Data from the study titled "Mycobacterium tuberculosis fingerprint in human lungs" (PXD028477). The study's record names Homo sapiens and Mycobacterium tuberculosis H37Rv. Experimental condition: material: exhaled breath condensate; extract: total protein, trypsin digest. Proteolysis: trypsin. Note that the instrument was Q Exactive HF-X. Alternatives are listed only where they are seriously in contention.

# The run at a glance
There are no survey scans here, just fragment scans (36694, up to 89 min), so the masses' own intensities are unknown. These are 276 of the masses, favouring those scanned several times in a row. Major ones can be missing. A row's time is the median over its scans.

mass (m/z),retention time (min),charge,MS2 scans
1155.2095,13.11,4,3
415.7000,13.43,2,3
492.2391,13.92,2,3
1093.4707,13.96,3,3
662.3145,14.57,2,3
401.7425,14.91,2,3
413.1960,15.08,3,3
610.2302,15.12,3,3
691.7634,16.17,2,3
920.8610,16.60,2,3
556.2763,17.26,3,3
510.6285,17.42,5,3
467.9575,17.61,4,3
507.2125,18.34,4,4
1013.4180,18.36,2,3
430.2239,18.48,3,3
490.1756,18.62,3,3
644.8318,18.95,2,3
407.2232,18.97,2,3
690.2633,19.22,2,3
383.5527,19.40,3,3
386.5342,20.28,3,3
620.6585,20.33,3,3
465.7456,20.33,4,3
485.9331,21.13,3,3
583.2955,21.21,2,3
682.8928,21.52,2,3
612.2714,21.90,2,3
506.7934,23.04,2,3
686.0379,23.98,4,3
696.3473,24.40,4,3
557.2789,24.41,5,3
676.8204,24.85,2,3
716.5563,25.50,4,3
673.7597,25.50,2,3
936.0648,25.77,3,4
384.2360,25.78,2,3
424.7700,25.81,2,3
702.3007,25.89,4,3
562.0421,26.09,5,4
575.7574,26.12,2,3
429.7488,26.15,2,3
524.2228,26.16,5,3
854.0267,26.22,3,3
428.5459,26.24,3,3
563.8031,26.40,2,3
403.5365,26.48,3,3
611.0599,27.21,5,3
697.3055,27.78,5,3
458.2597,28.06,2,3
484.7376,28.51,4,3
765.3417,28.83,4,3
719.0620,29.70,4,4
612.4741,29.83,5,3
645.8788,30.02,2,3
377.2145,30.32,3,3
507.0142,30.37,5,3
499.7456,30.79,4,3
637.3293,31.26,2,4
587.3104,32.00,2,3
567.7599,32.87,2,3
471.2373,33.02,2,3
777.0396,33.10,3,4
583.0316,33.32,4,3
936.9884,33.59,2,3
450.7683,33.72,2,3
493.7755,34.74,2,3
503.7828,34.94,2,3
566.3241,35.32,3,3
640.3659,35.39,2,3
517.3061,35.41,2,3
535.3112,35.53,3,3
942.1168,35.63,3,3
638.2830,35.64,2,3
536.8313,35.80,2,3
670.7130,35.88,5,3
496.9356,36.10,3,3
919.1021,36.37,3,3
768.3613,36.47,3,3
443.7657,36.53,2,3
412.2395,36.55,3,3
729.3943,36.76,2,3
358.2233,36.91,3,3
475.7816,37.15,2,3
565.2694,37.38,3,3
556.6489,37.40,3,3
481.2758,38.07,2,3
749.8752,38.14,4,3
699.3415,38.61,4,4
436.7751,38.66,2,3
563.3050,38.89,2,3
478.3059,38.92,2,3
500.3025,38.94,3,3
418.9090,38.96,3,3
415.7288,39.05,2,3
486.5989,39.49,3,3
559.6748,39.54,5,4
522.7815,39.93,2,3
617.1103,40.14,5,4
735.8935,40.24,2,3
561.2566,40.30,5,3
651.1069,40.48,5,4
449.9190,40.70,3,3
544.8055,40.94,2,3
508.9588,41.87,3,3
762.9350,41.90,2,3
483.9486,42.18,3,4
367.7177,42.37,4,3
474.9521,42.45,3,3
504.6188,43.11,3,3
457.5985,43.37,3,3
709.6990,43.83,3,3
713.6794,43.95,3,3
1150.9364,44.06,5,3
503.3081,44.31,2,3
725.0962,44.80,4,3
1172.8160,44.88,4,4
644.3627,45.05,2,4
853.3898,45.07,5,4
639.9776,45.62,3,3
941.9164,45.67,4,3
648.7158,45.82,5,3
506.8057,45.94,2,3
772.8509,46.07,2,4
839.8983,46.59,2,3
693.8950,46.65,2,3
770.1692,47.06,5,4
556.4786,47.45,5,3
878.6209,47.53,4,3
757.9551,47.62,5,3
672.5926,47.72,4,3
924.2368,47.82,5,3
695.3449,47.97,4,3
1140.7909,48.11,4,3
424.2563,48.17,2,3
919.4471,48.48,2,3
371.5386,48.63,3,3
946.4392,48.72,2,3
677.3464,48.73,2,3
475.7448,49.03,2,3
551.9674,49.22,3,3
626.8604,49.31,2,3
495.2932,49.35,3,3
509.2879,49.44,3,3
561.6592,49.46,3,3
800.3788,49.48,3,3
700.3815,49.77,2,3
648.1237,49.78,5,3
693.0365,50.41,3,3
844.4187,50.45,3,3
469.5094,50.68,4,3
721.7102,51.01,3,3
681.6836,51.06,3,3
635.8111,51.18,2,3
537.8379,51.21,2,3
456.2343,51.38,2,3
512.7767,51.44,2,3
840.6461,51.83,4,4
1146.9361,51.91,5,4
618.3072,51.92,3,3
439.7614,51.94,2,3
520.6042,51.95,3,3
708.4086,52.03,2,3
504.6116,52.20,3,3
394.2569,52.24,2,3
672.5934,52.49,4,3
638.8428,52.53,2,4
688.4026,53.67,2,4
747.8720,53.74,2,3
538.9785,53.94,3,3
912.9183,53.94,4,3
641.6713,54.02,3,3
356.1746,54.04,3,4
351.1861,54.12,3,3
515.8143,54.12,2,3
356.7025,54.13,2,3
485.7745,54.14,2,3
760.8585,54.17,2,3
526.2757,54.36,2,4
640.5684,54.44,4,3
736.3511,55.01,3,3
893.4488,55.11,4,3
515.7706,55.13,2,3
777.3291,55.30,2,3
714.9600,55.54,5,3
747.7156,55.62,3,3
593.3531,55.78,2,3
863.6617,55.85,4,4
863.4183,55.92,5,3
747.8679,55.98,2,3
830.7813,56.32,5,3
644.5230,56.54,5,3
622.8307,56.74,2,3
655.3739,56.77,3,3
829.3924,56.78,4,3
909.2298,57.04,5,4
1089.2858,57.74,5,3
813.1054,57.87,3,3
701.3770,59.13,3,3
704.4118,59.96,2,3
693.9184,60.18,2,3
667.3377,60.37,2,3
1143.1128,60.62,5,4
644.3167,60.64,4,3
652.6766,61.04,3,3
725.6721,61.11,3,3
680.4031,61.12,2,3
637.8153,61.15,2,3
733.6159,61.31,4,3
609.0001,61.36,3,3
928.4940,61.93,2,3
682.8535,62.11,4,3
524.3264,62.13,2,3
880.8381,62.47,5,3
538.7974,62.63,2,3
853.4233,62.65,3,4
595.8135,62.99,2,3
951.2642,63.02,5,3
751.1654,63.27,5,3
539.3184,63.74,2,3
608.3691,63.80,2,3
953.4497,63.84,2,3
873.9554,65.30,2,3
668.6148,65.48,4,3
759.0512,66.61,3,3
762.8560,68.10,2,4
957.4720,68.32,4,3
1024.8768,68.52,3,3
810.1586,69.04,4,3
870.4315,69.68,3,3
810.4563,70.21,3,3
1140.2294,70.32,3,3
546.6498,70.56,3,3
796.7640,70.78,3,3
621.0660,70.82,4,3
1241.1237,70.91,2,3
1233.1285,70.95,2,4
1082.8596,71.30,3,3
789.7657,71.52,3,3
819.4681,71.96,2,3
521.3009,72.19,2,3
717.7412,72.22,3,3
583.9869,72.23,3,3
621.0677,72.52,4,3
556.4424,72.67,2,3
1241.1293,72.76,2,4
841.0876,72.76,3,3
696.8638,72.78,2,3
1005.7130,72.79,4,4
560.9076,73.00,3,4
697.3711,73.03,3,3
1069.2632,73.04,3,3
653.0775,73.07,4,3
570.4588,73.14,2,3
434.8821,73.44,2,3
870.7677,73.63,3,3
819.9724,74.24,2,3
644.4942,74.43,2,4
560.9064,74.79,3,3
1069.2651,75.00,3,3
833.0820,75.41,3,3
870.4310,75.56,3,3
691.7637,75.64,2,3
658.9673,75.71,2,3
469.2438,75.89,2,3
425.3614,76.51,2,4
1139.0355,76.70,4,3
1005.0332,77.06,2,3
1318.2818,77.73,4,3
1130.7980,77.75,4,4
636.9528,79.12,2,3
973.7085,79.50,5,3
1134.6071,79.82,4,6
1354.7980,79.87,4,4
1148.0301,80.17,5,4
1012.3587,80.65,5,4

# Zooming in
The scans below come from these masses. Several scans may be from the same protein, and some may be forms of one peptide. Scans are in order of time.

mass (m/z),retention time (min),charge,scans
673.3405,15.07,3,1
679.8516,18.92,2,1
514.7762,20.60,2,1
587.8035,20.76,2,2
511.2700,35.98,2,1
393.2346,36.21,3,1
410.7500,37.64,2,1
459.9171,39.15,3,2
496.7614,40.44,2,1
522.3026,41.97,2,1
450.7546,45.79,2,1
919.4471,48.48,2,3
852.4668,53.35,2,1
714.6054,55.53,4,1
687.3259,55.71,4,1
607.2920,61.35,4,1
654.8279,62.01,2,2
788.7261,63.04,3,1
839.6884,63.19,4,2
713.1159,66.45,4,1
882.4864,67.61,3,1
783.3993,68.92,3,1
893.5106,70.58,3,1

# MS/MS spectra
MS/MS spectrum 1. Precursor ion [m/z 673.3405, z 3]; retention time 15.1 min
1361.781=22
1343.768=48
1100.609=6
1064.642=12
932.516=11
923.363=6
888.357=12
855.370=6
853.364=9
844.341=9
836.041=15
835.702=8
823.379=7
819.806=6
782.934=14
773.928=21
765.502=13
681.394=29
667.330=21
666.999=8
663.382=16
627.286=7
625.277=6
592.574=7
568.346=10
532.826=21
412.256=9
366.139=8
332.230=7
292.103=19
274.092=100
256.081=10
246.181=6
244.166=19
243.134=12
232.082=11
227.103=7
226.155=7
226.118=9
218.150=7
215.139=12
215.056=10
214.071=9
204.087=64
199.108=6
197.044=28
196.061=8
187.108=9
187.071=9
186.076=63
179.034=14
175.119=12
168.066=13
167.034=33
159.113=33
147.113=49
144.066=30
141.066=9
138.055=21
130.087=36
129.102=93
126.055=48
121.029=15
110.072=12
Assigned peaks:
147.113	y1
244.166	y2
412.256	y4
765.502	y7
1064.642	y10
532.826	y10^2
568.346	y11^2
227.103	b2
129.102	y1-H2O
130.087	y1-NH3
226.155	y2-H2O
932.516	b9-H2O
1100.609	b11-H2O
199.108	a2
138.055	HexNAc fragment oxonium
144.066	HexNAc fragment oxonium
168.066	HexNAc-2H2O oxonium
186.076	HexNAc-H2O oxonium
204.087	HexNAc oxonium
274.092	NeuAc-H2O oxonium
292.103	NeuAc oxonium
366.139	HexHexNAc oxonium
681.394	Y0^2
782.934	Y1^2
1361.781	Y0
Possible sequences:
- EPAPTTPKKPAPK with O-linked sugar of composition HexNAc1Hex1NeuAc1 (+656.228 Da); the site is not settled	good
From: Proteoglycan 4 (PRG4, Q92954)

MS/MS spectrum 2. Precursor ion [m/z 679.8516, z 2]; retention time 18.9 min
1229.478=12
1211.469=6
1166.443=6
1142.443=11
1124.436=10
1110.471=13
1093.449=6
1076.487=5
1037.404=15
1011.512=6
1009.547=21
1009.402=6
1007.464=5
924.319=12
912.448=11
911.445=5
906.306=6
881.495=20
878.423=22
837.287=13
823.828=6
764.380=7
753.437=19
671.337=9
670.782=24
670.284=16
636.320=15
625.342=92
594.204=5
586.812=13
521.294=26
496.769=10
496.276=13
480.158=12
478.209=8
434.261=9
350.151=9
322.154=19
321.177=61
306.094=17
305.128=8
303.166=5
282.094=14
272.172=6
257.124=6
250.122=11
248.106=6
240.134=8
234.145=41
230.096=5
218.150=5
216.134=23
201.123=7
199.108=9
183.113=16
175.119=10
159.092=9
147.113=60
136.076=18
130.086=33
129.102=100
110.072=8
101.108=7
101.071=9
Assigned peaks:
175.119	y1
272.172	y2
625.342	y6
753.437	y7
881.495	y8
1009.547	y9
586.812	y10^2
350.151	b2
478.209	b3
496.769	y9-NH3^2
322.154	a2
671.337	parent-NH3^2
257.124	internal GQA
101.071	imm Q
101.108	imm K
136.076	imm Y
159.092	imm W
Possible sequences:
- WYQQKPGQAPR	firm
From: Immunoglobulin kappa variable 3-20 (IGKV3-20, P01619) (or a close relative)

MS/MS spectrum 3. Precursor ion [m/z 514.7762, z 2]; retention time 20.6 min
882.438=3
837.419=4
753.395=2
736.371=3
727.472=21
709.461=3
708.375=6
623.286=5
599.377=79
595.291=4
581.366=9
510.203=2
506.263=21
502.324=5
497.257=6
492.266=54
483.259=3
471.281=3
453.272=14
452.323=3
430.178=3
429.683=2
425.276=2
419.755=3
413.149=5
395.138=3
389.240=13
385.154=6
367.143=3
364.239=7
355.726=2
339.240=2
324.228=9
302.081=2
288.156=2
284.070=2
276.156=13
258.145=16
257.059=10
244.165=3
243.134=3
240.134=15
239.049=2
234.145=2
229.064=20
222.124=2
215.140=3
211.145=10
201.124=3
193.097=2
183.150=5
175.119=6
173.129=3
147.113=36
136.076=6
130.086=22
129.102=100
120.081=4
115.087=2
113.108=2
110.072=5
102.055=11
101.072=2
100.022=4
Assigned peaks:
147.113	y1
276.156	y2
389.240	y3
502.324	y4
599.377	y5
430.178	b4
753.395	b7
882.438	b8
129.102	y1-H2O
130.086	y1-NH3
258.145	y2-H2O
581.366	y5-H2O
413.149	b4-NH3
510.203	b5-NH3
623.286	b6-NH3
736.371	b7-NH3
506.263	parent-NH3^2
324.228	internal PII
453.272	internal PIIE
102.055	imm E
Possible sequences:
- NPSMPIIEK	speculative
- NPSMIPIEK	speculative
The order of two neighbouring residues is in doubt.

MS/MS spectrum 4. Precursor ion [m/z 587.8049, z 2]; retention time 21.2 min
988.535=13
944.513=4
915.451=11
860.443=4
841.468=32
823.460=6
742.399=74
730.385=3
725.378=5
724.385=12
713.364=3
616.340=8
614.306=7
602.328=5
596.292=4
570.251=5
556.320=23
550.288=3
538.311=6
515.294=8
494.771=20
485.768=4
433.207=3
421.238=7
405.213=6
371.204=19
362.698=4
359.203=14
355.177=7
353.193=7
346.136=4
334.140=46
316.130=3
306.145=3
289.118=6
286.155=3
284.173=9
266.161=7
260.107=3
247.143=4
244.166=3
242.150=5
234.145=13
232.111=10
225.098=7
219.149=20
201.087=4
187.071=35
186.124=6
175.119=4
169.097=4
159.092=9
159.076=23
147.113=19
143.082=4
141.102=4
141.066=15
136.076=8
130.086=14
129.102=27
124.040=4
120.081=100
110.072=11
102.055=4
Assigned peaks:
147.113	y1
284.173	y2
371.204	y3
556.320	y4
742.399	y5
841.468	y6
421.238	y6^2
988.535	y7
494.771	y7^2
187.071	b2
334.140	b3
433.207	b4
129.102	y1-H2O
130.086	y1-NH3
266.161	y2-H2O
353.193	y3-H2O
538.311	y4-H2O
724.385	y5-H2O
725.378	y5-NH3
362.698	y5-H2O^2
823.460	y6-H2O
485.768	y7-H2O^2
550.288	y8-H2O^2
316.130	b3-H2O
159.076	a2
306.145	a3
405.213	a4
219.149	internal FV-CO
225.098	internal SH
247.143	internal FV
286.155	internal VW
596.292	internal WK[Carbamidomethyl]SH
102.055	imm E
110.072	imm H
120.081	imm F
159.092	imm W
Possible sequences:
- GEFVWK[Carbamidomethyl]SHK	good
From: Hemopexin (HPX, P02790)

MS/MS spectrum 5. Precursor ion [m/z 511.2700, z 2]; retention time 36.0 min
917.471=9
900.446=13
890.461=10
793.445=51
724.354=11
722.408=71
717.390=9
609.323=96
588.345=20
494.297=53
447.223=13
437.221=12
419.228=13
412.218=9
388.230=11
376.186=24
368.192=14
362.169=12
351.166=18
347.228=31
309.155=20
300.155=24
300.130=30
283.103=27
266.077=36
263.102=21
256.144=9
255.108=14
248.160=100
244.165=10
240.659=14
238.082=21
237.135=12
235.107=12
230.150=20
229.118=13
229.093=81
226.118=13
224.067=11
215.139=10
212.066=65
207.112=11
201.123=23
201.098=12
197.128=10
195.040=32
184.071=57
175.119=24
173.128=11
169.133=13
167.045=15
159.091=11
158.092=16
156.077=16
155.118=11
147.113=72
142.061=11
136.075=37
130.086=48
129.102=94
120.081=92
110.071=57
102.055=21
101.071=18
Assigned peaks:
147.113	y1
248.160	y2
347.228	y3
494.297	y4
609.323	y5
722.408	y6
793.445	y7
229.093	b2
300.130	b3
129.102	y1-H2O
130.086	y1-NH3
230.150	y2-H2O
890.461	y8-NH3
212.066	b2-NH3
283.103	b3-NH3
201.098	a2
173.128	internal VT-CO
201.123	internal VT
229.118	internal LD
235.107	internal DF-CO
263.102	internal DF
300.155	internal ALD
362.169	internal DFV
376.186	internal LDF
447.223	internal ALDF
120.081	imm F
Possible sequences:
- NNALDFVTK	firm
From: Apolipoprotein B-100 (APOB, P04114)

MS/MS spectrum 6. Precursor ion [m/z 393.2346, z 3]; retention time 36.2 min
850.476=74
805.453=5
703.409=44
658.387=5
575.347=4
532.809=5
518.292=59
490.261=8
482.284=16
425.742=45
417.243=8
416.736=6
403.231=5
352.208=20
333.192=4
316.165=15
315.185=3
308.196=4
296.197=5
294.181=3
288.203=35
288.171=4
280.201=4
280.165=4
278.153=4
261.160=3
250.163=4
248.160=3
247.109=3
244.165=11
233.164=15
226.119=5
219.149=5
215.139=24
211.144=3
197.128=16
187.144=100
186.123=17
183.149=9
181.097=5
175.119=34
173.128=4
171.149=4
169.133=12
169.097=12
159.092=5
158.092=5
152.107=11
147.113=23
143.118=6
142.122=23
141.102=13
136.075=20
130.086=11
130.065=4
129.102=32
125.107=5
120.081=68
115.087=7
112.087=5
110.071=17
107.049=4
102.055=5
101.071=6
Assigned peaks:
175.119	y1
288.203	y2
417.243	y3
518.292	y4
703.409	y5
352.208	y5^2
850.476	y6
425.742	y6^2
482.284	y7^2
532.809	y8^2
215.139	b2
158.092	y1-NH3
416.736	y6-H2O^2
197.128	b2-H2O
187.144	a2
233.164	internal IF-CO
261.160	internal IF
333.192	internal FK[Carbamidomethyl]
102.055	imm E
112.087	imm R-NH3
120.081	imm F
Possible sequences:
- LTIFK[Carbamidomethyl]TELR	good
From: Apolipoprotein B-100 (APOB, P04114)

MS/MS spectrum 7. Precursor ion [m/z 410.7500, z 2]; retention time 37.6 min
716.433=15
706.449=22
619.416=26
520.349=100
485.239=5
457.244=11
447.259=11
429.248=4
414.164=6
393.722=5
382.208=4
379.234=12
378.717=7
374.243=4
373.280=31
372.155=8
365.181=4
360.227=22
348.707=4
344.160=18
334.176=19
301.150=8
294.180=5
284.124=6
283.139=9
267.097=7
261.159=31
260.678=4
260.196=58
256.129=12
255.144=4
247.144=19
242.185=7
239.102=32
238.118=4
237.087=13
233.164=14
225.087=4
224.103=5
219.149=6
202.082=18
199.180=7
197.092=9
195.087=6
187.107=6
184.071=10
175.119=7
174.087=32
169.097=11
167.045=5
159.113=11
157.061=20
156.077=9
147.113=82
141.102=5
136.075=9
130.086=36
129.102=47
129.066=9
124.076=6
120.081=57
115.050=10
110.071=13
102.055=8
Assigned peaks:
147.113	y1
260.196	y2
373.280	y3
520.349	y4
260.678	y4^2
619.416	y5
706.449	y6
202.082	b2
301.150	b3
129.102	y1-H2O
130.086	y1-NH3
242.185	y2-H2O
184.071	b2-H2O
283.139	b3-H2O
284.124	b3-NH3
174.087	a2
159.113	internal SV-CO
169.097	internal SV-H2O
187.107	internal SV
219.149	internal VF-CO
233.164	internal FL-CO
247.144	internal VF
261.159	internal FL
334.176	internal SVF
360.227	internal VFL
374.243	internal FLI
447.259	internal SVFL
120.081	imm F
Possible sequences:
- NSVFLIK	firm
From: Hemopexin (HPX, P02790)

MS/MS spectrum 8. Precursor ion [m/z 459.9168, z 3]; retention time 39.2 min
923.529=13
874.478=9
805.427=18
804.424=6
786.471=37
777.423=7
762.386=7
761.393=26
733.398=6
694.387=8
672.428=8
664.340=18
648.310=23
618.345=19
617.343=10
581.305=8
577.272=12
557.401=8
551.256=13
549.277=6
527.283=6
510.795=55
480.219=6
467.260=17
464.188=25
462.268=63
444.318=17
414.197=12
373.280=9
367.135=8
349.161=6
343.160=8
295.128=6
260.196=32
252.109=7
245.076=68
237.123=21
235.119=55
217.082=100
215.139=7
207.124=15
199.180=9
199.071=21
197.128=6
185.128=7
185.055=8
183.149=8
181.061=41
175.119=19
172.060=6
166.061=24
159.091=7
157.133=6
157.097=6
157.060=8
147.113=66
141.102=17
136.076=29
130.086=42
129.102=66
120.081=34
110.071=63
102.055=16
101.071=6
Assigned peaks:
147.113	y1
260.196	y2
373.280	y3
444.318	y4
557.401	y5
672.428	y6
786.471	y7
923.529	y8
462.268	y8^2
510.795	y9^2
245.076	b2
129.102	y1-H2O
130.086	y1-NH3
217.082	a2
157.133	internal IA-CO
185.128	internal IA
207.124	internal PH-CO
235.119	internal PH
252.109	internal HN
343.160	internal NDI
349.161	internal PHN
367.135	internal HND
414.197	internal NDIA
464.188	internal PHND
480.219	internal HNDI
577.272	internal PHNDI
648.310	internal PHNDIA
102.055	imm E
110.071	imm H
Possible sequences:
- DEIPHNDIALLK	firm
From: Factor VII-activating protease (HABP2, Q14520)

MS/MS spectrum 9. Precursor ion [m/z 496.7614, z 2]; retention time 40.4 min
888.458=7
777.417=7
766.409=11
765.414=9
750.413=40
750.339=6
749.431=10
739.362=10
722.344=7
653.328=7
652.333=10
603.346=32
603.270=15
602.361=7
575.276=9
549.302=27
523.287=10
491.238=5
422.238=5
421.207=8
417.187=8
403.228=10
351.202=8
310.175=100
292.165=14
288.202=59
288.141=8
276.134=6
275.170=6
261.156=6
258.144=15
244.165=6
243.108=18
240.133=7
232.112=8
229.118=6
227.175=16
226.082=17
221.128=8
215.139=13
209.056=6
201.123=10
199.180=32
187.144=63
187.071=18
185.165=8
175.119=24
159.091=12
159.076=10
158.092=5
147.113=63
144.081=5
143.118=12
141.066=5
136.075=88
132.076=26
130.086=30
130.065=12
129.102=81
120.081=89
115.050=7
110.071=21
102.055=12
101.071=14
Assigned peaks:
175.119	y1
288.202	y2
403.228	y3
603.346	y5
750.413	y6
243.108	b2
158.092	y1-NH3
226.082	b2-NH3
101.071	imm Q
120.081	imm F
Possible sequences:
- NQFSLN[Deamidated]LR	firm
From: Immunoglobulin delta heavy chain (P0DOX3)

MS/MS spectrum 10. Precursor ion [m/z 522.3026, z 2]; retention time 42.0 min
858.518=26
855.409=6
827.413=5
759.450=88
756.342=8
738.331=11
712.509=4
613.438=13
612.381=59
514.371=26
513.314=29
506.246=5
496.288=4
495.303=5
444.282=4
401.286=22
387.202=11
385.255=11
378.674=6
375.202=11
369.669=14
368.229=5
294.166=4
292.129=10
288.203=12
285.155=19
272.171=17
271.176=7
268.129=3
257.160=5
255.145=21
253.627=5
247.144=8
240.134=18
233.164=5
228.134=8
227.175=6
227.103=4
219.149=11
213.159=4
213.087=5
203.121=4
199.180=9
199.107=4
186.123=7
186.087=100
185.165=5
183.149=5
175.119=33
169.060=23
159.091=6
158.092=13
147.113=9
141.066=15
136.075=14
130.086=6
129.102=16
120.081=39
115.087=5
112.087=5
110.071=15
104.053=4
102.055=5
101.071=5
Assigned peaks:
175.119	y1
272.171	y2
385.255	y3
513.314	y4
257.160	y4^2
612.381	y5
759.450	y6
858.518	y7
186.087	b2
285.155	b3
255.145	y2-NH3
368.229	y3-NH3
495.303	y4-H2O
496.288	y4-NH3
169.060	b2-NH3
268.129	b3-NH3
158.092	a2
219.149	internal VF-CO
228.134	internal VQ
247.144	internal VF
375.202	internal FVQ
101.071	imm Q
112.087	imm R-NH3
120.081	imm F
Possible sequences:
- ANVFVQLPR	firm
From: Insulin-like growth factor-binding protein complex acid labile subunit (IGFALS, P35858)

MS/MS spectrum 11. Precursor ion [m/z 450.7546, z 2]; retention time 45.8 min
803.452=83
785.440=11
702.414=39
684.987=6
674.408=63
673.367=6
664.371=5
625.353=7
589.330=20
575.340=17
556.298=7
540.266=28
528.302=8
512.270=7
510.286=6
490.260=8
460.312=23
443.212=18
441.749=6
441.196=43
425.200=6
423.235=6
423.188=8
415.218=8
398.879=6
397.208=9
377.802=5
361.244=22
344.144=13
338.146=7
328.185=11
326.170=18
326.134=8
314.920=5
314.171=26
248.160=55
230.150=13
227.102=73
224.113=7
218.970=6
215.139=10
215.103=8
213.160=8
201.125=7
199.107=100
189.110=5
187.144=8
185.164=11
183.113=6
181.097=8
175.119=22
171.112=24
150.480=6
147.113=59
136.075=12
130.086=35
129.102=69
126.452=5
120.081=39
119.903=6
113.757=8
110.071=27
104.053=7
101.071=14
Assigned peaks:
147.113	y1
248.160	y2
361.244	y3
460.312	y4
575.340	y5
674.408	y6
803.452	y7
227.102	b2
326.170	b3
441.196	b4
540.266	b5
129.102	y1-H2O
130.086	y1-NH3
230.150	y2-H2O
785.440	y7-H2O
423.188	b4-H2O
199.107	a2
512.270	a5
441.749	parent-H2O^2
185.164	internal VL-CO
187.144	internal LT-CO
213.160	internal VL
215.103	internal VD
215.139	internal LT
314.171	internal VDV
326.134	internal EVD-H2O
328.185	internal DVL
344.144	internal EVD
443.212	internal EVDV
Possible sequences:
- PEVDVLTK	firm
From: Apolipoprotein B-100 (APOB, P04114)

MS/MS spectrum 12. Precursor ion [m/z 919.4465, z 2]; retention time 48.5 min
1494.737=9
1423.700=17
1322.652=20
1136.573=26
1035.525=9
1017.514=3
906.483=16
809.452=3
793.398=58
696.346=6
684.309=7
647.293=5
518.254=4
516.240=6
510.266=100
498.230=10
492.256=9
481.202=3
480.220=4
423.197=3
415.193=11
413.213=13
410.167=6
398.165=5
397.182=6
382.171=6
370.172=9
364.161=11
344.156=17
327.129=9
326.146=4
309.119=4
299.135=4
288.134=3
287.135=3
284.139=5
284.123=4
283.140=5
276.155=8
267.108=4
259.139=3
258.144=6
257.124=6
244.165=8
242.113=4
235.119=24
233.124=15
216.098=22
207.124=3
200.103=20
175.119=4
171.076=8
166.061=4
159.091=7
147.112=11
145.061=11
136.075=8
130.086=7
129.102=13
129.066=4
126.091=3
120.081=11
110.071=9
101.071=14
Assigned peaks:
147.112	y1
276.155	y2
413.213	y3
510.266	y4
696.346	y5
793.398	y6
906.483	y7
1035.525	y8
1136.573	y9
1322.652	y10
1423.700	y11
1494.737	y12
145.061	b2
216.098	b3
344.156	b4
415.193	b5
516.240	b6
129.102	y1-H2O
130.086	y1-NH3
258.144	y2-H2O
492.256	y4-H2O
1017.514	y8-H2O
326.146	b4-H2O
327.129	b4-NH3
397.182	b5-H2O
398.165	b5-NH3
498.230	b6-H2O
684.309	b7-H2O
129.066	internal GA
200.103	internal AQ
207.124	internal PH-CO
235.119	internal PH
257.124	internal GAQ
267.108	internal HE
284.139	internal PW
288.134	internal TW
364.161	internal PHE
518.254	internal PWPH
647.293	internal PWPHE
101.071	imm Q
110.071	imm H
159.091	imm W
Possible sequences:
- SGAQATWTELPWPHEK	firm
From: Hemopexin (HPX, P02790)

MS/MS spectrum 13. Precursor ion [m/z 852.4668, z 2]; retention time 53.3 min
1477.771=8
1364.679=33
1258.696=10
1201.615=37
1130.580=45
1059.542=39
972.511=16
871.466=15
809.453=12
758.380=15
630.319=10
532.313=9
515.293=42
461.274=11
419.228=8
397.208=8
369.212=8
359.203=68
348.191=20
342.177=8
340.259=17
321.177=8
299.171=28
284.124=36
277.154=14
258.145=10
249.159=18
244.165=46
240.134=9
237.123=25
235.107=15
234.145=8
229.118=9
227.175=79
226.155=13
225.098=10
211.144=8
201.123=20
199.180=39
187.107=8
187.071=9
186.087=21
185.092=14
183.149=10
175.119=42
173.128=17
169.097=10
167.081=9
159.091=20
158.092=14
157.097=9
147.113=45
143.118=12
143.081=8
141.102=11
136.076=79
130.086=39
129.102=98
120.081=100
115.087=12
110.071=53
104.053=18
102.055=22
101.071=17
Assigned peaks:
175.119	y1
359.203	y3
515.293	y5
630.319	y6
758.380	y7
871.466	y8
972.511	y9
1059.542	y10
1130.580	y11
1201.615	y12
1364.679	y13
1477.771	y14
227.175	b2
340.259	b3
158.092	y1-NH3
342.177	y3-NH3
199.180	a2
348.191	internal IYA
419.228	internal IYAA
461.274	internal LIYA
101.071	imm Q
136.076	imm Y
Possible sequences:
- LLIYAASTLQS[Formyl]GVPSR	good
From: Immunoglobulin kappa variable 1-27 (IGKV1-27, A0A075B6S5) (or a close relative)

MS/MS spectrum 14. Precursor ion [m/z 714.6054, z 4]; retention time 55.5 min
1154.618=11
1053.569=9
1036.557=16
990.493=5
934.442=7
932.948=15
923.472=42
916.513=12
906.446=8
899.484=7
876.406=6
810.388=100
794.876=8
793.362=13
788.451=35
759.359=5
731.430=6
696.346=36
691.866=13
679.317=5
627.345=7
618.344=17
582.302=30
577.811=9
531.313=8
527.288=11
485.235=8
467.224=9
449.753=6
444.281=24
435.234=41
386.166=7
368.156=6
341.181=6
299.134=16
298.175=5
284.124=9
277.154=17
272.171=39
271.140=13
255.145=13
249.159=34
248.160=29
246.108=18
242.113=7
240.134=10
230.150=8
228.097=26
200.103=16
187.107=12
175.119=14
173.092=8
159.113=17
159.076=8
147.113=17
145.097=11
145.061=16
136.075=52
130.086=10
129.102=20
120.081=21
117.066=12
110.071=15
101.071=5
Assigned peaks: none
Possible sequences: no reliable match

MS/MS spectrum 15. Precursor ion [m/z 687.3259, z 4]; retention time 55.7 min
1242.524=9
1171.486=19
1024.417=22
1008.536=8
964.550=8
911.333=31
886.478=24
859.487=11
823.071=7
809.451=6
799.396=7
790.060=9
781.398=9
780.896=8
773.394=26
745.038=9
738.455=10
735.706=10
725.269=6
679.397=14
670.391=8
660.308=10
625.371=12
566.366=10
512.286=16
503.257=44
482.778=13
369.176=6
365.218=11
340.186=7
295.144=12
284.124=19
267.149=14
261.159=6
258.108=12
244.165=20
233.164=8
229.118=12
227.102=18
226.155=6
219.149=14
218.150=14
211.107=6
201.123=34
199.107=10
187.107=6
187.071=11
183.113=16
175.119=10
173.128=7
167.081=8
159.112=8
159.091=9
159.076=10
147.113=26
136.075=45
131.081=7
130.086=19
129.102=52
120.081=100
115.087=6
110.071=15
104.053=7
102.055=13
Assigned peaks:
175.119	y1
503.257	y5
911.333	y6
1024.417	y7
1171.486	y8
1242.524	y9
229.118	b2
211.107	b2-H2O
369.176	b4-H2O
660.308	b7-H2O
773.394	b8-H2O
886.478	b9-H2O
102.055	a1
201.123	a2
258.108	internal DAA
110.071	imm H
120.081	imm F
Possible sequences:
- EVGTPHGIILDSVDAAFIC[Glutathione]PGSSR	tentative
From: Hemopexin (HPX, P02790), if the peptide is right

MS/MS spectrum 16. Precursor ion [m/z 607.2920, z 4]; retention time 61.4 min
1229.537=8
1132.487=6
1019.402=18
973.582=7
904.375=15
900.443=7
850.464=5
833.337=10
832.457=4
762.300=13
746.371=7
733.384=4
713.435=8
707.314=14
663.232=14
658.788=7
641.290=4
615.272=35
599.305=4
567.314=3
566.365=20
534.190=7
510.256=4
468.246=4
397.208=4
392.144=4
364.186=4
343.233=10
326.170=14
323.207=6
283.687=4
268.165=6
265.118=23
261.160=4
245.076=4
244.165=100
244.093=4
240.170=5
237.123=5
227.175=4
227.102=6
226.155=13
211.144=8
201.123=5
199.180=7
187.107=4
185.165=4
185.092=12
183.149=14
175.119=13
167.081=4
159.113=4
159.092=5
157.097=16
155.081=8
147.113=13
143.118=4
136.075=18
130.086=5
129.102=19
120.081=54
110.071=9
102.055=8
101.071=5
Assigned peaks:
175.119	y1
534.190	y3
663.232	y4
762.300	y5
833.337	y6
904.375	y7
1019.402	y8
1132.487	y9
1229.537	y10
615.272	y10^2
658.788	y11^2
707.314	y12^2
227.175	b2
599.305	b5
746.371	b6
900.443	b8
199.180	a2
268.165	internal PGI
326.170	internal PLD
392.144	internal DEF
397.208	internal PLDA
468.246	internal PLDAA
510.256	internal PSPLD
567.314	internal PLDAAV
101.071	imm Q
102.055	imm E
110.071	imm H
120.081	imm F
Possible sequences:
- LLQDEFPGIPSPLDAAVEC[Cysteinyl]HR	good
From: Hemopexin (HPX, P02790)

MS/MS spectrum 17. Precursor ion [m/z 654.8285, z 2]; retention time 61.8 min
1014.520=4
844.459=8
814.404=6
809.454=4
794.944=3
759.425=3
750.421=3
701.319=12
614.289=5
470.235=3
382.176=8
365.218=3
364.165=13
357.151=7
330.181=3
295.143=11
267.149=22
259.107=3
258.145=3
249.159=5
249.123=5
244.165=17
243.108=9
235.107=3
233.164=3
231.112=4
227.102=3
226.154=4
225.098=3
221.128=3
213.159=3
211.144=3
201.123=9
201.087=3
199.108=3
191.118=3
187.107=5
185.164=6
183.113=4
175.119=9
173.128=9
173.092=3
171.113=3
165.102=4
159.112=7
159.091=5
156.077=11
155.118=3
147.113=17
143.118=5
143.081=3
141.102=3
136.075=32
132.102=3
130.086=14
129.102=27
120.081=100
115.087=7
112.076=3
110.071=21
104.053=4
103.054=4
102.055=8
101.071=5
Assigned peaks:
156.077	y1
243.108	y2
357.151	y3
470.235	y4
614.289	y6
701.319	y7
814.404	y8
1014.520	y10
295.143	b2
382.176	b3
225.098	y2-H2O
364.165	b3-H2O
267.149	a2
173.128	internal SL-CO
183.113	internal SL-H2O
201.123	internal SL
235.107	internal FS
258.145	internal LSG
110.071	imm H
120.081	imm F
Possible sequences:
- FFSLLSGSLNSH	good
From: Apolipoprotein B-100 (APOB, P04114)

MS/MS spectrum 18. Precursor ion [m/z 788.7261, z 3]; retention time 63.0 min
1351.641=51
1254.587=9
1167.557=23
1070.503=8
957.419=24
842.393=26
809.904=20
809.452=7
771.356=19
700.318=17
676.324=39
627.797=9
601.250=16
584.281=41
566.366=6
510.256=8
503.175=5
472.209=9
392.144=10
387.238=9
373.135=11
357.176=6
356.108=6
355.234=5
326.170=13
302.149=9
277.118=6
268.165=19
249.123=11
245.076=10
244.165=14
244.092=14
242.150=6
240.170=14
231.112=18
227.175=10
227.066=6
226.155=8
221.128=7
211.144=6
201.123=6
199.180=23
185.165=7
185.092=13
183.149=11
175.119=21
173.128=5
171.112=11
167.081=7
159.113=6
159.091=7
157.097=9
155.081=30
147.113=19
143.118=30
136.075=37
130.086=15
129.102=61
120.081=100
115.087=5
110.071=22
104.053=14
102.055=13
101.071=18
Compared with scan 16, this peptide measures about 61.98 Da lighter. The peaks in common include that scan's b2 and y1. Moved by the same mass: scan 16's y3 to 472.209, y4 to 601.250, y5 to 700.318, y6 to 771.356, y7 to 842.393.
Assigned peaks:
175.119	y1
472.209	y3
601.250	y4
700.318	y5
771.356	y6
842.393	y7
957.419	y8
1070.503	y9
1167.557	y10
584.281	y10^2
1254.587	y11
627.797	y11^2
1351.641	y12
676.324	y12^2
809.904	y15^2
227.175	b2
355.234	b3
199.180	a2
143.118	internal GI-CO
155.081	internal PG
157.097	internal PS-CO
167.081	internal PS-H2O
171.112	internal GI
183.149	internal IP-CO
185.092	internal PS
211.144	internal IP
227.066	internal DE-H2O
242.150	internal LQ
244.092	internal QD
245.076	internal DE
249.123	internal EF-CO
268.165	internal PGI
277.118	internal EF
302.149	internal FPG
326.170	internal PLD
357.176	internal LQD
373.135	internal QDE
392.144	internal DEF
510.256	internal PSPLD
101.071	imm Q
102.055	imm E
110.071	imm H
120.081	imm F
Possible sequences:
- LLQDEFPGIPSPLDAAVEC[Carbamidomethyl]HR	firm
From: Hemopexin (HPX, P02790)

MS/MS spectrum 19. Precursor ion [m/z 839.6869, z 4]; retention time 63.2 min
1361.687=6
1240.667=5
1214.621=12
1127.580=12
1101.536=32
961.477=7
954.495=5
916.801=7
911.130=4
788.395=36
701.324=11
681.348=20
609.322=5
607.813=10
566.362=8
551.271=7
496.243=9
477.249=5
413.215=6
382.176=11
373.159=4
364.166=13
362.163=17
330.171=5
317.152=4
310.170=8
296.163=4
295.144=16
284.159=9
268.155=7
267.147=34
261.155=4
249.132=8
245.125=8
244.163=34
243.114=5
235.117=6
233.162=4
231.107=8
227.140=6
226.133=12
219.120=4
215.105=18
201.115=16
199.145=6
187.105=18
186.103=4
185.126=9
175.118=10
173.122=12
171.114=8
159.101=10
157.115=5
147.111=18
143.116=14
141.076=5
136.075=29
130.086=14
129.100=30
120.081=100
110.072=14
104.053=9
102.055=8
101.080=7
Assigned peaks:
147.111	y1
1127.580	y11
1240.667	y12
916.801	y27^3
954.495	y28^3
295.144	b2
382.176	b3
130.086	y1-NH3
364.166	b3-H2O
477.249	b4-H2O
267.147	a2
102.055	imm E
110.072	imm H
120.081	imm F
Possible sequences:
- FFSLLSGSLNSHGLELNADILGTDKINSGAHK	tentative
From: Apolipoprotein B-100 (APOB, P04114), if the peptide is right

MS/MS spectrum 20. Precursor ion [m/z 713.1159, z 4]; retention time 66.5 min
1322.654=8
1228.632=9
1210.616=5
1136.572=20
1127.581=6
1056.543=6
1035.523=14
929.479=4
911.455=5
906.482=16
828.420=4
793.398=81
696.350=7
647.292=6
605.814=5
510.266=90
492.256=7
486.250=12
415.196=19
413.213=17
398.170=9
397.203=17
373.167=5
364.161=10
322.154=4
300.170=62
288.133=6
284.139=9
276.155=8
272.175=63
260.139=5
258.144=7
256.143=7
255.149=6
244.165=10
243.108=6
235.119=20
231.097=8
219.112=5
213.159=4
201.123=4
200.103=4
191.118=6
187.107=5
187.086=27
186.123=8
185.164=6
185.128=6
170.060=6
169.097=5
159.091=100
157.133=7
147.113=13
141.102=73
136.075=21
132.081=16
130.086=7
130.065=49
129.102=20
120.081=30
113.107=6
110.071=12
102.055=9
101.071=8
Against scan 12, the neutral mass is about 1011.56 Da heavier. Shared peaks include that scan's y3, y4, y5, y6, y7, y8, y9 and y10.
Assigned peaks:
147.113	y1
276.155	y2
413.213	y3
510.266	y4
696.350	y5
793.398	y6
397.203	y6^2
906.482	y7
1035.523	y8
1136.572	y9
1322.654	y10
300.170	b2
486.250	b3
129.102	y1-H2O
130.086	y1-NH3
258.144	y2-H2O
492.256	y4-H2O
1210.616	b10-NH3
605.814	b10-NH3^2
272.175	a2
200.103	internal AQ
231.097	internal TE
235.119	internal PH
256.143	internal PW-CO
260.139	internal TW-CO
284.139	internal PW
288.133	internal TW
364.161	internal PHE
373.167	internal WW
415.196	internal WLD
647.292	internal PWPHE
101.071	imm Q
102.055	imm E
110.071	imm H
159.091	imm W
Possible sequences:
- LWWLDLK[Carbamidomethyl]SGAQATWTELPWPHEK	tentative
From: Hemopexin (HPX, P02790), if the peptide is right

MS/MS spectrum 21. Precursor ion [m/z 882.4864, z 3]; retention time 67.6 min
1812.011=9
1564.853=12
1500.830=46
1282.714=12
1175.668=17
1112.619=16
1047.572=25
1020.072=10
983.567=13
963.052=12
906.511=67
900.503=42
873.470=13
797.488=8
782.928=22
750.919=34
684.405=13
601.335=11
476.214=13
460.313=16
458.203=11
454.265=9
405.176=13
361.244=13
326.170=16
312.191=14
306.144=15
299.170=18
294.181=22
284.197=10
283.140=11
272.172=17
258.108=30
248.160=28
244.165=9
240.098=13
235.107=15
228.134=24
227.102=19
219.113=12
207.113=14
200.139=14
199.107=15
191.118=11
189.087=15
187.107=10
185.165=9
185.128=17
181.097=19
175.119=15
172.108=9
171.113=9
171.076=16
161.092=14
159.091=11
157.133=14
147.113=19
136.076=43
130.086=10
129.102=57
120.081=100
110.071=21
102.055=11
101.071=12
Relative to scan 11, the neutral mass is about 1744.94 Da heavier. Shared peaks include that scan's y1, y2, y3 and y4.
Assigned peaks:
147.113	y1
248.160	y2
361.244	y3
460.313	y4
900.503	y8
1047.572	y9
1175.668	y10
1500.830	y13
750.919	y13^2
1812.011	y16
906.511	y16^2
963.052	y17^2
1020.072	y18^2
189.087	b2
873.470	b16^2
129.102	y1-H2O
130.086	y1-NH3
171.076	b2-H2O
258.108	b3-H2O
405.176	b4-H2O
476.214	b5-H2O
161.092	a2
157.133	internal AL-CO
171.113	internal PT-CO
181.097	internal PT-H2O
185.128	internal AL
191.118	internal FA-CO
199.107	internal PT
200.139	internal LN-CO
207.113	internal SF-CO
219.113	internal FA
227.102	internal PE
228.134	internal LN
235.107	internal SF
294.181	internal LPT-H2O
299.170	internal ALN
306.144	internal SFA
312.191	internal LPT
326.170	internal PEV
454.265	internal PEVK
601.335	internal PEVKF
102.055	imm E
120.081	imm F
Possible sequences:
- TSSFALNLPTLPEVKFPEVDVLTK	firm
From: Apolipoprotein B-100 (APOB, P04114)

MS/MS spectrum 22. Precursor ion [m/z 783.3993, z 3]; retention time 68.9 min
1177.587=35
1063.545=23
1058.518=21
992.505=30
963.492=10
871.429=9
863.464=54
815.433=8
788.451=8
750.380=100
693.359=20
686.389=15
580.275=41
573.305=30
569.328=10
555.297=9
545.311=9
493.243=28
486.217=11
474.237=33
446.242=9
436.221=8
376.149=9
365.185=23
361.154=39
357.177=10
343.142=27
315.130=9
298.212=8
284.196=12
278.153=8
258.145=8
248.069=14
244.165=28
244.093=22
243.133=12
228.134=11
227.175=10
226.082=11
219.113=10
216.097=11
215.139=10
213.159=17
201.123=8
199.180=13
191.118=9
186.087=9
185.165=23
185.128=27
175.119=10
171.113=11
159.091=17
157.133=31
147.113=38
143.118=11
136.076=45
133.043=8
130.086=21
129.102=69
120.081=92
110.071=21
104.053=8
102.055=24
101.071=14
Assigned peaks:
147.113	y1
278.153	y2
365.185	y3
436.221	y4
493.243	y5
580.275	y6
693.359	y7
750.380	y8
863.464	y9
992.505	y10
1063.545	y11
1177.587	y12
248.069	b2
361.154	b3
474.237	b4
573.305	b5
686.389	b6
815.433	b7
1058.518	b9
129.102	y1-H2O
130.086	y1-NH3
343.142	b3-H2O
555.297	b5-H2O
133.043	a1
446.242	a4
545.311	a5
143.118	internal LG-CO
171.113	internal LG
185.165	internal LV-CO
186.087	internal NA
199.180	internal LL-CO
201.123	internal SL
213.159	internal LV
215.139	internal LE-CO
216.097	internal SGA
226.082	internal EN-H2O
227.175	internal LL
228.134	internal LN
243.133	internal LE
244.093	internal EN
258.145	internal GLS
284.196	internal LGL
315.130	internal NAE
357.177	internal LEN
486.217	internal LENE
102.055	imm E
104.053	imm M
Possible sequences:
- C[Carbamidomethyl]SLLVLENELNAELGLSGASMK	firm
From: Apolipoprotein B-100 (APOB, P04114)

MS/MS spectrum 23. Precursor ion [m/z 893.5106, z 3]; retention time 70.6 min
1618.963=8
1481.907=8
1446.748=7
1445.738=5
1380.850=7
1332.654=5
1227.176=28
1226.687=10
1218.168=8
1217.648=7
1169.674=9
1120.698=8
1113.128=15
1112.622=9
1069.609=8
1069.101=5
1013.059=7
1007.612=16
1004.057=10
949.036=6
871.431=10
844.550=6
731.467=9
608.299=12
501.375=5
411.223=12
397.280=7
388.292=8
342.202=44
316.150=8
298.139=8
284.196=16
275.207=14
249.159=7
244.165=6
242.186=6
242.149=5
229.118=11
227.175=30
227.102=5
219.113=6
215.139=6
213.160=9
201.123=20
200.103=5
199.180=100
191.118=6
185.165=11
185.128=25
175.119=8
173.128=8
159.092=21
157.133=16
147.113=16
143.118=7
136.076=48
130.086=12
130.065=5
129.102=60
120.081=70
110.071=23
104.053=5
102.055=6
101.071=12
Assigned peaks:
147.113	y1
275.207	y2
388.292	y3
501.375	y4
731.467	y6
844.550	y7
1007.612	y8
1120.698	y9
1380.850	y11
1481.907	y12
1618.963	y13
1069.101	y17^2
1112.622	y18^2
1226.687	y20^2
227.175	b2
342.202	b3
1445.738	b12
129.102	y1-H2O
130.086	y1-NH3
1004.057	y16-NH3^2
1218.168	y20-NH3^2
199.180	a2
173.128	internal LS-CO
201.123	internal LS
215.139	internal IT
229.118	internal ID
242.149	internal IQ
242.186	internal LK
298.139	internal DLS-H2O
316.150	internal DLS
101.071	imm Q
102.055	imm E
110.071	imm H
120.081	imm F
136.076	imm Y
1069.609	y17^2 M+1
1113.128	y18^2 M+1
1446.748	b12 M+1
Possible sequences:
- LIDLSIQNYHTFLIYITELLKK	firm
From: Apolipoprotein B-100 (APOB, P04114)

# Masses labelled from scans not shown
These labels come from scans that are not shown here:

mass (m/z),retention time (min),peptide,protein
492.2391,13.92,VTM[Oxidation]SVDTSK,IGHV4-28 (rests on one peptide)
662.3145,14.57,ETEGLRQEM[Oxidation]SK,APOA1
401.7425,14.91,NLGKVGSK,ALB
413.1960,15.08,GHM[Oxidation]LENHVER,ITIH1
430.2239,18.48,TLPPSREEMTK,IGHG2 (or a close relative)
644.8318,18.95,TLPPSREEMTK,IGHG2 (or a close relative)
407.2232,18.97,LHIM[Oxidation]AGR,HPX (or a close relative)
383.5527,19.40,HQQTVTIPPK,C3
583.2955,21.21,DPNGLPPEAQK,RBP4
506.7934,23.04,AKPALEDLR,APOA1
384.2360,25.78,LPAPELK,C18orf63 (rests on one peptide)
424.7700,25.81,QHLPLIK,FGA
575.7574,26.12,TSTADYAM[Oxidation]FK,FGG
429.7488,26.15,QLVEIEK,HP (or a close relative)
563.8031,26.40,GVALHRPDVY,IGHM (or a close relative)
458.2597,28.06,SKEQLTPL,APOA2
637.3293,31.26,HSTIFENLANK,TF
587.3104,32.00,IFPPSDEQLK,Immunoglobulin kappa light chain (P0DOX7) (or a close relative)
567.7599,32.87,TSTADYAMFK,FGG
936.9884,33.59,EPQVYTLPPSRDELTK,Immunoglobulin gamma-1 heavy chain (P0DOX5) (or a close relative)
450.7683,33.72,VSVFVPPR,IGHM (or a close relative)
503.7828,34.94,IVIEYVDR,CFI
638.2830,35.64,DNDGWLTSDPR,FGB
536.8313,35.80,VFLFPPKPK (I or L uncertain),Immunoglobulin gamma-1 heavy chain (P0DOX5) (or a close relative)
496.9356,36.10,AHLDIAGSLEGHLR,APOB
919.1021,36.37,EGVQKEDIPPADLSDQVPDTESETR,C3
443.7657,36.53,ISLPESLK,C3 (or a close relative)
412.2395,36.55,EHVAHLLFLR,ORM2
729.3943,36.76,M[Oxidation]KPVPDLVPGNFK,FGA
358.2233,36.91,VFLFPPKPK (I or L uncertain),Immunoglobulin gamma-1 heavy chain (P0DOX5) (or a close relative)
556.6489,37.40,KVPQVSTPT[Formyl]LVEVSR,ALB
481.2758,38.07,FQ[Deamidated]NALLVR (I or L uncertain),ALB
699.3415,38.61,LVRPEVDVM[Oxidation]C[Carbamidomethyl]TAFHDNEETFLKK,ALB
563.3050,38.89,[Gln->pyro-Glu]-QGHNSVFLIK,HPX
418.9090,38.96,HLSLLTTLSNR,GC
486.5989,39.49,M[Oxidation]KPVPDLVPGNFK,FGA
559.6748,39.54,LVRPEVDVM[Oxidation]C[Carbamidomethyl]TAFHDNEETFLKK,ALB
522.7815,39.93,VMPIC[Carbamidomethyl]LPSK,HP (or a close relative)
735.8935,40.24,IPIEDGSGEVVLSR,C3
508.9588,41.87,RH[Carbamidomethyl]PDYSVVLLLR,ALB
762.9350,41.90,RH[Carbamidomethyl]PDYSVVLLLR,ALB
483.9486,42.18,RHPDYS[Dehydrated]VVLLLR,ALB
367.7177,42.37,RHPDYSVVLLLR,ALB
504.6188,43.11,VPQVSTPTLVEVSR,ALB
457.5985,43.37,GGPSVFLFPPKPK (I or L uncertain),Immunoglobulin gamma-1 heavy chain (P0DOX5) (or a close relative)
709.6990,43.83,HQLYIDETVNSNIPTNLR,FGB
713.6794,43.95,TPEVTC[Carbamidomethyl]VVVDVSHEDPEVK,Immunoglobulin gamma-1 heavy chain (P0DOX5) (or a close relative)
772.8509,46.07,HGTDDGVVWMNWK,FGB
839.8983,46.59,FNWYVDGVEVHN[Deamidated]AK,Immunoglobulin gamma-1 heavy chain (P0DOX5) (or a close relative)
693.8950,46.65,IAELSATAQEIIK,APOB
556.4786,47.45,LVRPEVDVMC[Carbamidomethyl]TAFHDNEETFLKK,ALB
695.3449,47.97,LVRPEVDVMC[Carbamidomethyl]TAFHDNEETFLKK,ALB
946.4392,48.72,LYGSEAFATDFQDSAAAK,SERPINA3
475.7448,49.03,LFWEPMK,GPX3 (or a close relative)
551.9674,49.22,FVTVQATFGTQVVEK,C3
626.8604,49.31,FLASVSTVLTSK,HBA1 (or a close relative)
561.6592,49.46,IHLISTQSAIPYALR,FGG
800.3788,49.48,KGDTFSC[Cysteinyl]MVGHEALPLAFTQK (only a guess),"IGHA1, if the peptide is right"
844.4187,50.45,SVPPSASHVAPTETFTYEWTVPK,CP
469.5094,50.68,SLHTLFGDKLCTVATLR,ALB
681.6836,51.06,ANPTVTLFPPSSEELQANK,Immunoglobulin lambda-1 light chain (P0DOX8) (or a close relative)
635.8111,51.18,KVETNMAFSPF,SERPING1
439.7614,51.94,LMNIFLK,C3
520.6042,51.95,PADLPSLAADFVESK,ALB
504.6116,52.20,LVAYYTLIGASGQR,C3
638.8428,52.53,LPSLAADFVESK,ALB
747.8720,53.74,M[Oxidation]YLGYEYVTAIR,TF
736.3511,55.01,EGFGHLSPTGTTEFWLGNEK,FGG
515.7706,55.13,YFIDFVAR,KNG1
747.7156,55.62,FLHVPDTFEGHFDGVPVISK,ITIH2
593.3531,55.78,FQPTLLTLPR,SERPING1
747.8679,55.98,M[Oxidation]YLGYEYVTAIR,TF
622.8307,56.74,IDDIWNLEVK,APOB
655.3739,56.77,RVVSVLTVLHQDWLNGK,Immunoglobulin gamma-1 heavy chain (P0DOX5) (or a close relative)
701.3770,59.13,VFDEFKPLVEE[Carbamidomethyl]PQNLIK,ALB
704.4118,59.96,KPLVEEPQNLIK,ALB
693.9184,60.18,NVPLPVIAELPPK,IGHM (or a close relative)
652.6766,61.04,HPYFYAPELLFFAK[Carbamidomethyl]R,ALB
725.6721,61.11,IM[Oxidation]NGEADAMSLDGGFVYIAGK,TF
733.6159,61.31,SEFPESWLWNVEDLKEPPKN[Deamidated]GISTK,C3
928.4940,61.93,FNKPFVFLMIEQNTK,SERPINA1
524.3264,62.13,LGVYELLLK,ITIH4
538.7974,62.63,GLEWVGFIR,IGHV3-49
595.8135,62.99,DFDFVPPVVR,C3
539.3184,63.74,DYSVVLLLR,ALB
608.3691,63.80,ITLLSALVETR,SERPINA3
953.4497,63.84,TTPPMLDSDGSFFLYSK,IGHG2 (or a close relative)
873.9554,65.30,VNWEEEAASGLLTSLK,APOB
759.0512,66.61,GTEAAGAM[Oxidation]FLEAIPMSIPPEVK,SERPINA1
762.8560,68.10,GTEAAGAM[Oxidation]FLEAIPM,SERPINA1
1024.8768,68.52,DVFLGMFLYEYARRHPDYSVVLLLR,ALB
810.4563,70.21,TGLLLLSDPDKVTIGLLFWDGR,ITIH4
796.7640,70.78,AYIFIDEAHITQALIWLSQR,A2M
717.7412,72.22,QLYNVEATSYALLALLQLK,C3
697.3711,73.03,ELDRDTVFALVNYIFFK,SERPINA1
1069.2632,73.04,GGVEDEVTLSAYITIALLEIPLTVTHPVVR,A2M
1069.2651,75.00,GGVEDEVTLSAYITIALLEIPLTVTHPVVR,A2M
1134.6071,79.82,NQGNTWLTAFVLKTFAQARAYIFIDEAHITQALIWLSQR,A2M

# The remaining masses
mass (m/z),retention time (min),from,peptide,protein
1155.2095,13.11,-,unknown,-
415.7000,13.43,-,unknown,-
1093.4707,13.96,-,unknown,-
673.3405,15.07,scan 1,"EPAPTTPKKPAPK, carrying O-linked sugar of composition HexNAc1Hex1NeuAc1 (+656.228 Da) at an undetermined site",PRG4
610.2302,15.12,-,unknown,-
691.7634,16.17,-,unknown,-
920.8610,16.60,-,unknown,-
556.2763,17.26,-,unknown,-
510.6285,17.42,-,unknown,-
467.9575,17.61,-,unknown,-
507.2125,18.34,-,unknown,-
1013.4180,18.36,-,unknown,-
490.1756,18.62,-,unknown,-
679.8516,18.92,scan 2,WYQQKPGQAPR,IGKV3-20 (or a close relative)
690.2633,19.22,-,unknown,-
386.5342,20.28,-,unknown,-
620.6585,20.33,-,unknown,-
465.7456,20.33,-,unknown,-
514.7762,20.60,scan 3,NPSMPIIEK (only a guess),-
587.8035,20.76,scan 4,GEFVWK[Carbamidomethyl]SHK,HPX
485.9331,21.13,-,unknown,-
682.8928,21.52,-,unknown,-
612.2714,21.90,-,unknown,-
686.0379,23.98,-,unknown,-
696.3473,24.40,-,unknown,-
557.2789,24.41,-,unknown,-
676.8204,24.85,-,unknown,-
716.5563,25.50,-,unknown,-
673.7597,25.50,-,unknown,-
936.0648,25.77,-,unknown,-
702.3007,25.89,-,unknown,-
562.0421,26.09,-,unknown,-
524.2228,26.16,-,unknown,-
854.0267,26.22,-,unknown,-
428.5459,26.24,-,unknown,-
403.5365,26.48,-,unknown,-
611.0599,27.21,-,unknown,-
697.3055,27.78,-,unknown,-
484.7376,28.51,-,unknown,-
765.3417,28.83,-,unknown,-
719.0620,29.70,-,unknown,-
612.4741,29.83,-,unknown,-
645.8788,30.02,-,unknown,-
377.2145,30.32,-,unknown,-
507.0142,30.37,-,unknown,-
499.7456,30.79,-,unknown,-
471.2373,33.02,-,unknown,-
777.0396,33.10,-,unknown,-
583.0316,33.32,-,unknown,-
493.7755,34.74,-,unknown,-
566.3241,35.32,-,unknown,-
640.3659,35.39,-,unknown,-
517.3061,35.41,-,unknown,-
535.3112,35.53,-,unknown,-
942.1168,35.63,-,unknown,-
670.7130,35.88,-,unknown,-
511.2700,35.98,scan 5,NNALDFVTK,APOB
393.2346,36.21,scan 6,LTIFK[Carbamidomethyl]TELR,APOB
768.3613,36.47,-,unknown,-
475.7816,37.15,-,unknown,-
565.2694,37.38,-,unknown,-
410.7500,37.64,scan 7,NSVFLIK,HPX
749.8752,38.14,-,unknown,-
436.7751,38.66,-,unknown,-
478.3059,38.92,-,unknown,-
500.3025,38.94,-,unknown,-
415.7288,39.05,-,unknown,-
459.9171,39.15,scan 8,DEIPHNDIALLK,HABP2
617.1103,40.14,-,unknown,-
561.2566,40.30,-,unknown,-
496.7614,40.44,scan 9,NQFSLN[Deamidated]LR,Immunoglobulin delta heavy chain (P0DOX3)
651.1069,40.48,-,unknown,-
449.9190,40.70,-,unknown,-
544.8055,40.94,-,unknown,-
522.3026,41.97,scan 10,ANVFVQLPR,IGFALS
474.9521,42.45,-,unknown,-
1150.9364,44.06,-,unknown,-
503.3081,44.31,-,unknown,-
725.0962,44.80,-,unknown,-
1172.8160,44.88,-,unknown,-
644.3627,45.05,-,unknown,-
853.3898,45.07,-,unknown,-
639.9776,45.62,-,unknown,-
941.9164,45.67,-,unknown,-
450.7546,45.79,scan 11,PEVDVLTK,APOB
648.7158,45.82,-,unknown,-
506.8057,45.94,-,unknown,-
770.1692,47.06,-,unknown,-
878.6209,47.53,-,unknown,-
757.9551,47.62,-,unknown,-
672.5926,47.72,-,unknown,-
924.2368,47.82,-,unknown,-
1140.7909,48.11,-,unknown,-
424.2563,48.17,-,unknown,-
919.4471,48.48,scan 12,SGAQATWTELPWPHEK,HPX
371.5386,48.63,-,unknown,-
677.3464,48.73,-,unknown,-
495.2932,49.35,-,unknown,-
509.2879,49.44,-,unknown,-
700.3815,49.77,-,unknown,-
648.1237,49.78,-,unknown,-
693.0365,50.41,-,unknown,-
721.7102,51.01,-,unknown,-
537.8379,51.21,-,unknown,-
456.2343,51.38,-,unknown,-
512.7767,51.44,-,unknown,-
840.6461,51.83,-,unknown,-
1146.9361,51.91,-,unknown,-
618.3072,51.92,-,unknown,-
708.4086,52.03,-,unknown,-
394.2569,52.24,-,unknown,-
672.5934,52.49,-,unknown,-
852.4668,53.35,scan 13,LLIYAASTLQS[Formyl]GVPSR,IGKV1-27 (or a close relative)
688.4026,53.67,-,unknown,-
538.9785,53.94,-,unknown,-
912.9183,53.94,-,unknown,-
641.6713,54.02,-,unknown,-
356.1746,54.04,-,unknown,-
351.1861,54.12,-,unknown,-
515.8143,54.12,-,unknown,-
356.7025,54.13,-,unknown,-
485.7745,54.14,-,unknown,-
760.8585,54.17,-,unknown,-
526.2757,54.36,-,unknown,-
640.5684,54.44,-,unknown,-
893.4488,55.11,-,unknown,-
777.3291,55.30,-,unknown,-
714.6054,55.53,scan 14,unknown,-
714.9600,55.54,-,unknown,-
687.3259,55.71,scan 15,EVGTPHGIILDSVDAAFIC[Glutathione]PGSSR (only a guess),"HPX, if the peptide is right"
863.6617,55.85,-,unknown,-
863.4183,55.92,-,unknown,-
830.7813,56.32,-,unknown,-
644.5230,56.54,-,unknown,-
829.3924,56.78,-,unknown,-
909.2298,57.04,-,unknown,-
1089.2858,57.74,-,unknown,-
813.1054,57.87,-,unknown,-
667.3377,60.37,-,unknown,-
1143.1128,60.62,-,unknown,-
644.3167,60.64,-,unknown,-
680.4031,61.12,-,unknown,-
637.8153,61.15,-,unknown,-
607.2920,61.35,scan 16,LLQDEFPGIPSPLDAAVEC[Cysteinyl]HR,HPX
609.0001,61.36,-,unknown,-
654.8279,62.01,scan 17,FFSLLSGSLNSH,APOB
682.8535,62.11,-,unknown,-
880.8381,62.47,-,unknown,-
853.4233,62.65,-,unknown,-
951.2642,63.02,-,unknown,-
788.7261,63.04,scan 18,LLQDEFPGIPSPLDAAVEC[Carbamidomethyl]HR,HPX
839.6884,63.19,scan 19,FFSLLSGSLNSHGLELNADILGTDKINSGAHK (uncertain),"APOB, if the peptide is right"
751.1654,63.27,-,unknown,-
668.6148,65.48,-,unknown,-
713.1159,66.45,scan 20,LWWLDLK[Carbamidomethyl]SGAQATWTELPWPHEK (uncertain),"HPX, if the peptide is right"
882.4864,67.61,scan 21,TSSFALNLPTLPEVKFPEVDVLTK,APOB
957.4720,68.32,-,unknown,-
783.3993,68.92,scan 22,C[Carbamidomethyl]SLLVLENELNAELGLSGASMK,APOB
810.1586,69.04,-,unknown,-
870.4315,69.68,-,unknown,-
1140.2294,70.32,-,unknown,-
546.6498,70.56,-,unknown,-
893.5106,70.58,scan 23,LIDLSIQNYHTFLIYITELLKK,APOB
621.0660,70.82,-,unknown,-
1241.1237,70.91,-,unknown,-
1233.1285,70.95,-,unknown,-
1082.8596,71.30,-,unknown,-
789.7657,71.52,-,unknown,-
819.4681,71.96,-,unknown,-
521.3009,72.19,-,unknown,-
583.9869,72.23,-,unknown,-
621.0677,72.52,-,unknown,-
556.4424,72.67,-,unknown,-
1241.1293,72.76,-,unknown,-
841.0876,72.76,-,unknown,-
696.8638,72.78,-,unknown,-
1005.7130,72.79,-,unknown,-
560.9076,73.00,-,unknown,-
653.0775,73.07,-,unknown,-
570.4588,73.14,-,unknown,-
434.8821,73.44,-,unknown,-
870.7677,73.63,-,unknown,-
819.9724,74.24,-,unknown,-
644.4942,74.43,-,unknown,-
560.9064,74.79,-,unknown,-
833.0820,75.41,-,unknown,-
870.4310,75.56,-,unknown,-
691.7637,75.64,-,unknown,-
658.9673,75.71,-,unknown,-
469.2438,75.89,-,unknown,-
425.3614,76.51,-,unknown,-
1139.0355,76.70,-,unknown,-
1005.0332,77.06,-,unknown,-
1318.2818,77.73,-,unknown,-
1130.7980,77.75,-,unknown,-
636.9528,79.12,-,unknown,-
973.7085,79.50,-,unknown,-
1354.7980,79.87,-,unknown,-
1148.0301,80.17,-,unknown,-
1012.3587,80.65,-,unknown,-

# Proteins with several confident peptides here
- Scans 4, 7, 12, 16 and 18: 4 peptides of Hemopexin (HPX, P02790). These scans cover residues 72-80, 106-112, 131-151 and 387-402 of its 462 residues. Scans 15 and 20 may belong here too.
- Scans 5, 6, 11, 17, 21, 22 and 23: 7 peptides of Apolipoprotein B-100 (APOB, P04114). These scans cover residues 1611-1622, 1662-1683, 3213-3221, 3776-3799, 4036-4044 and 4520-4541 of its 4563 residues. Scan 19 may belong here too.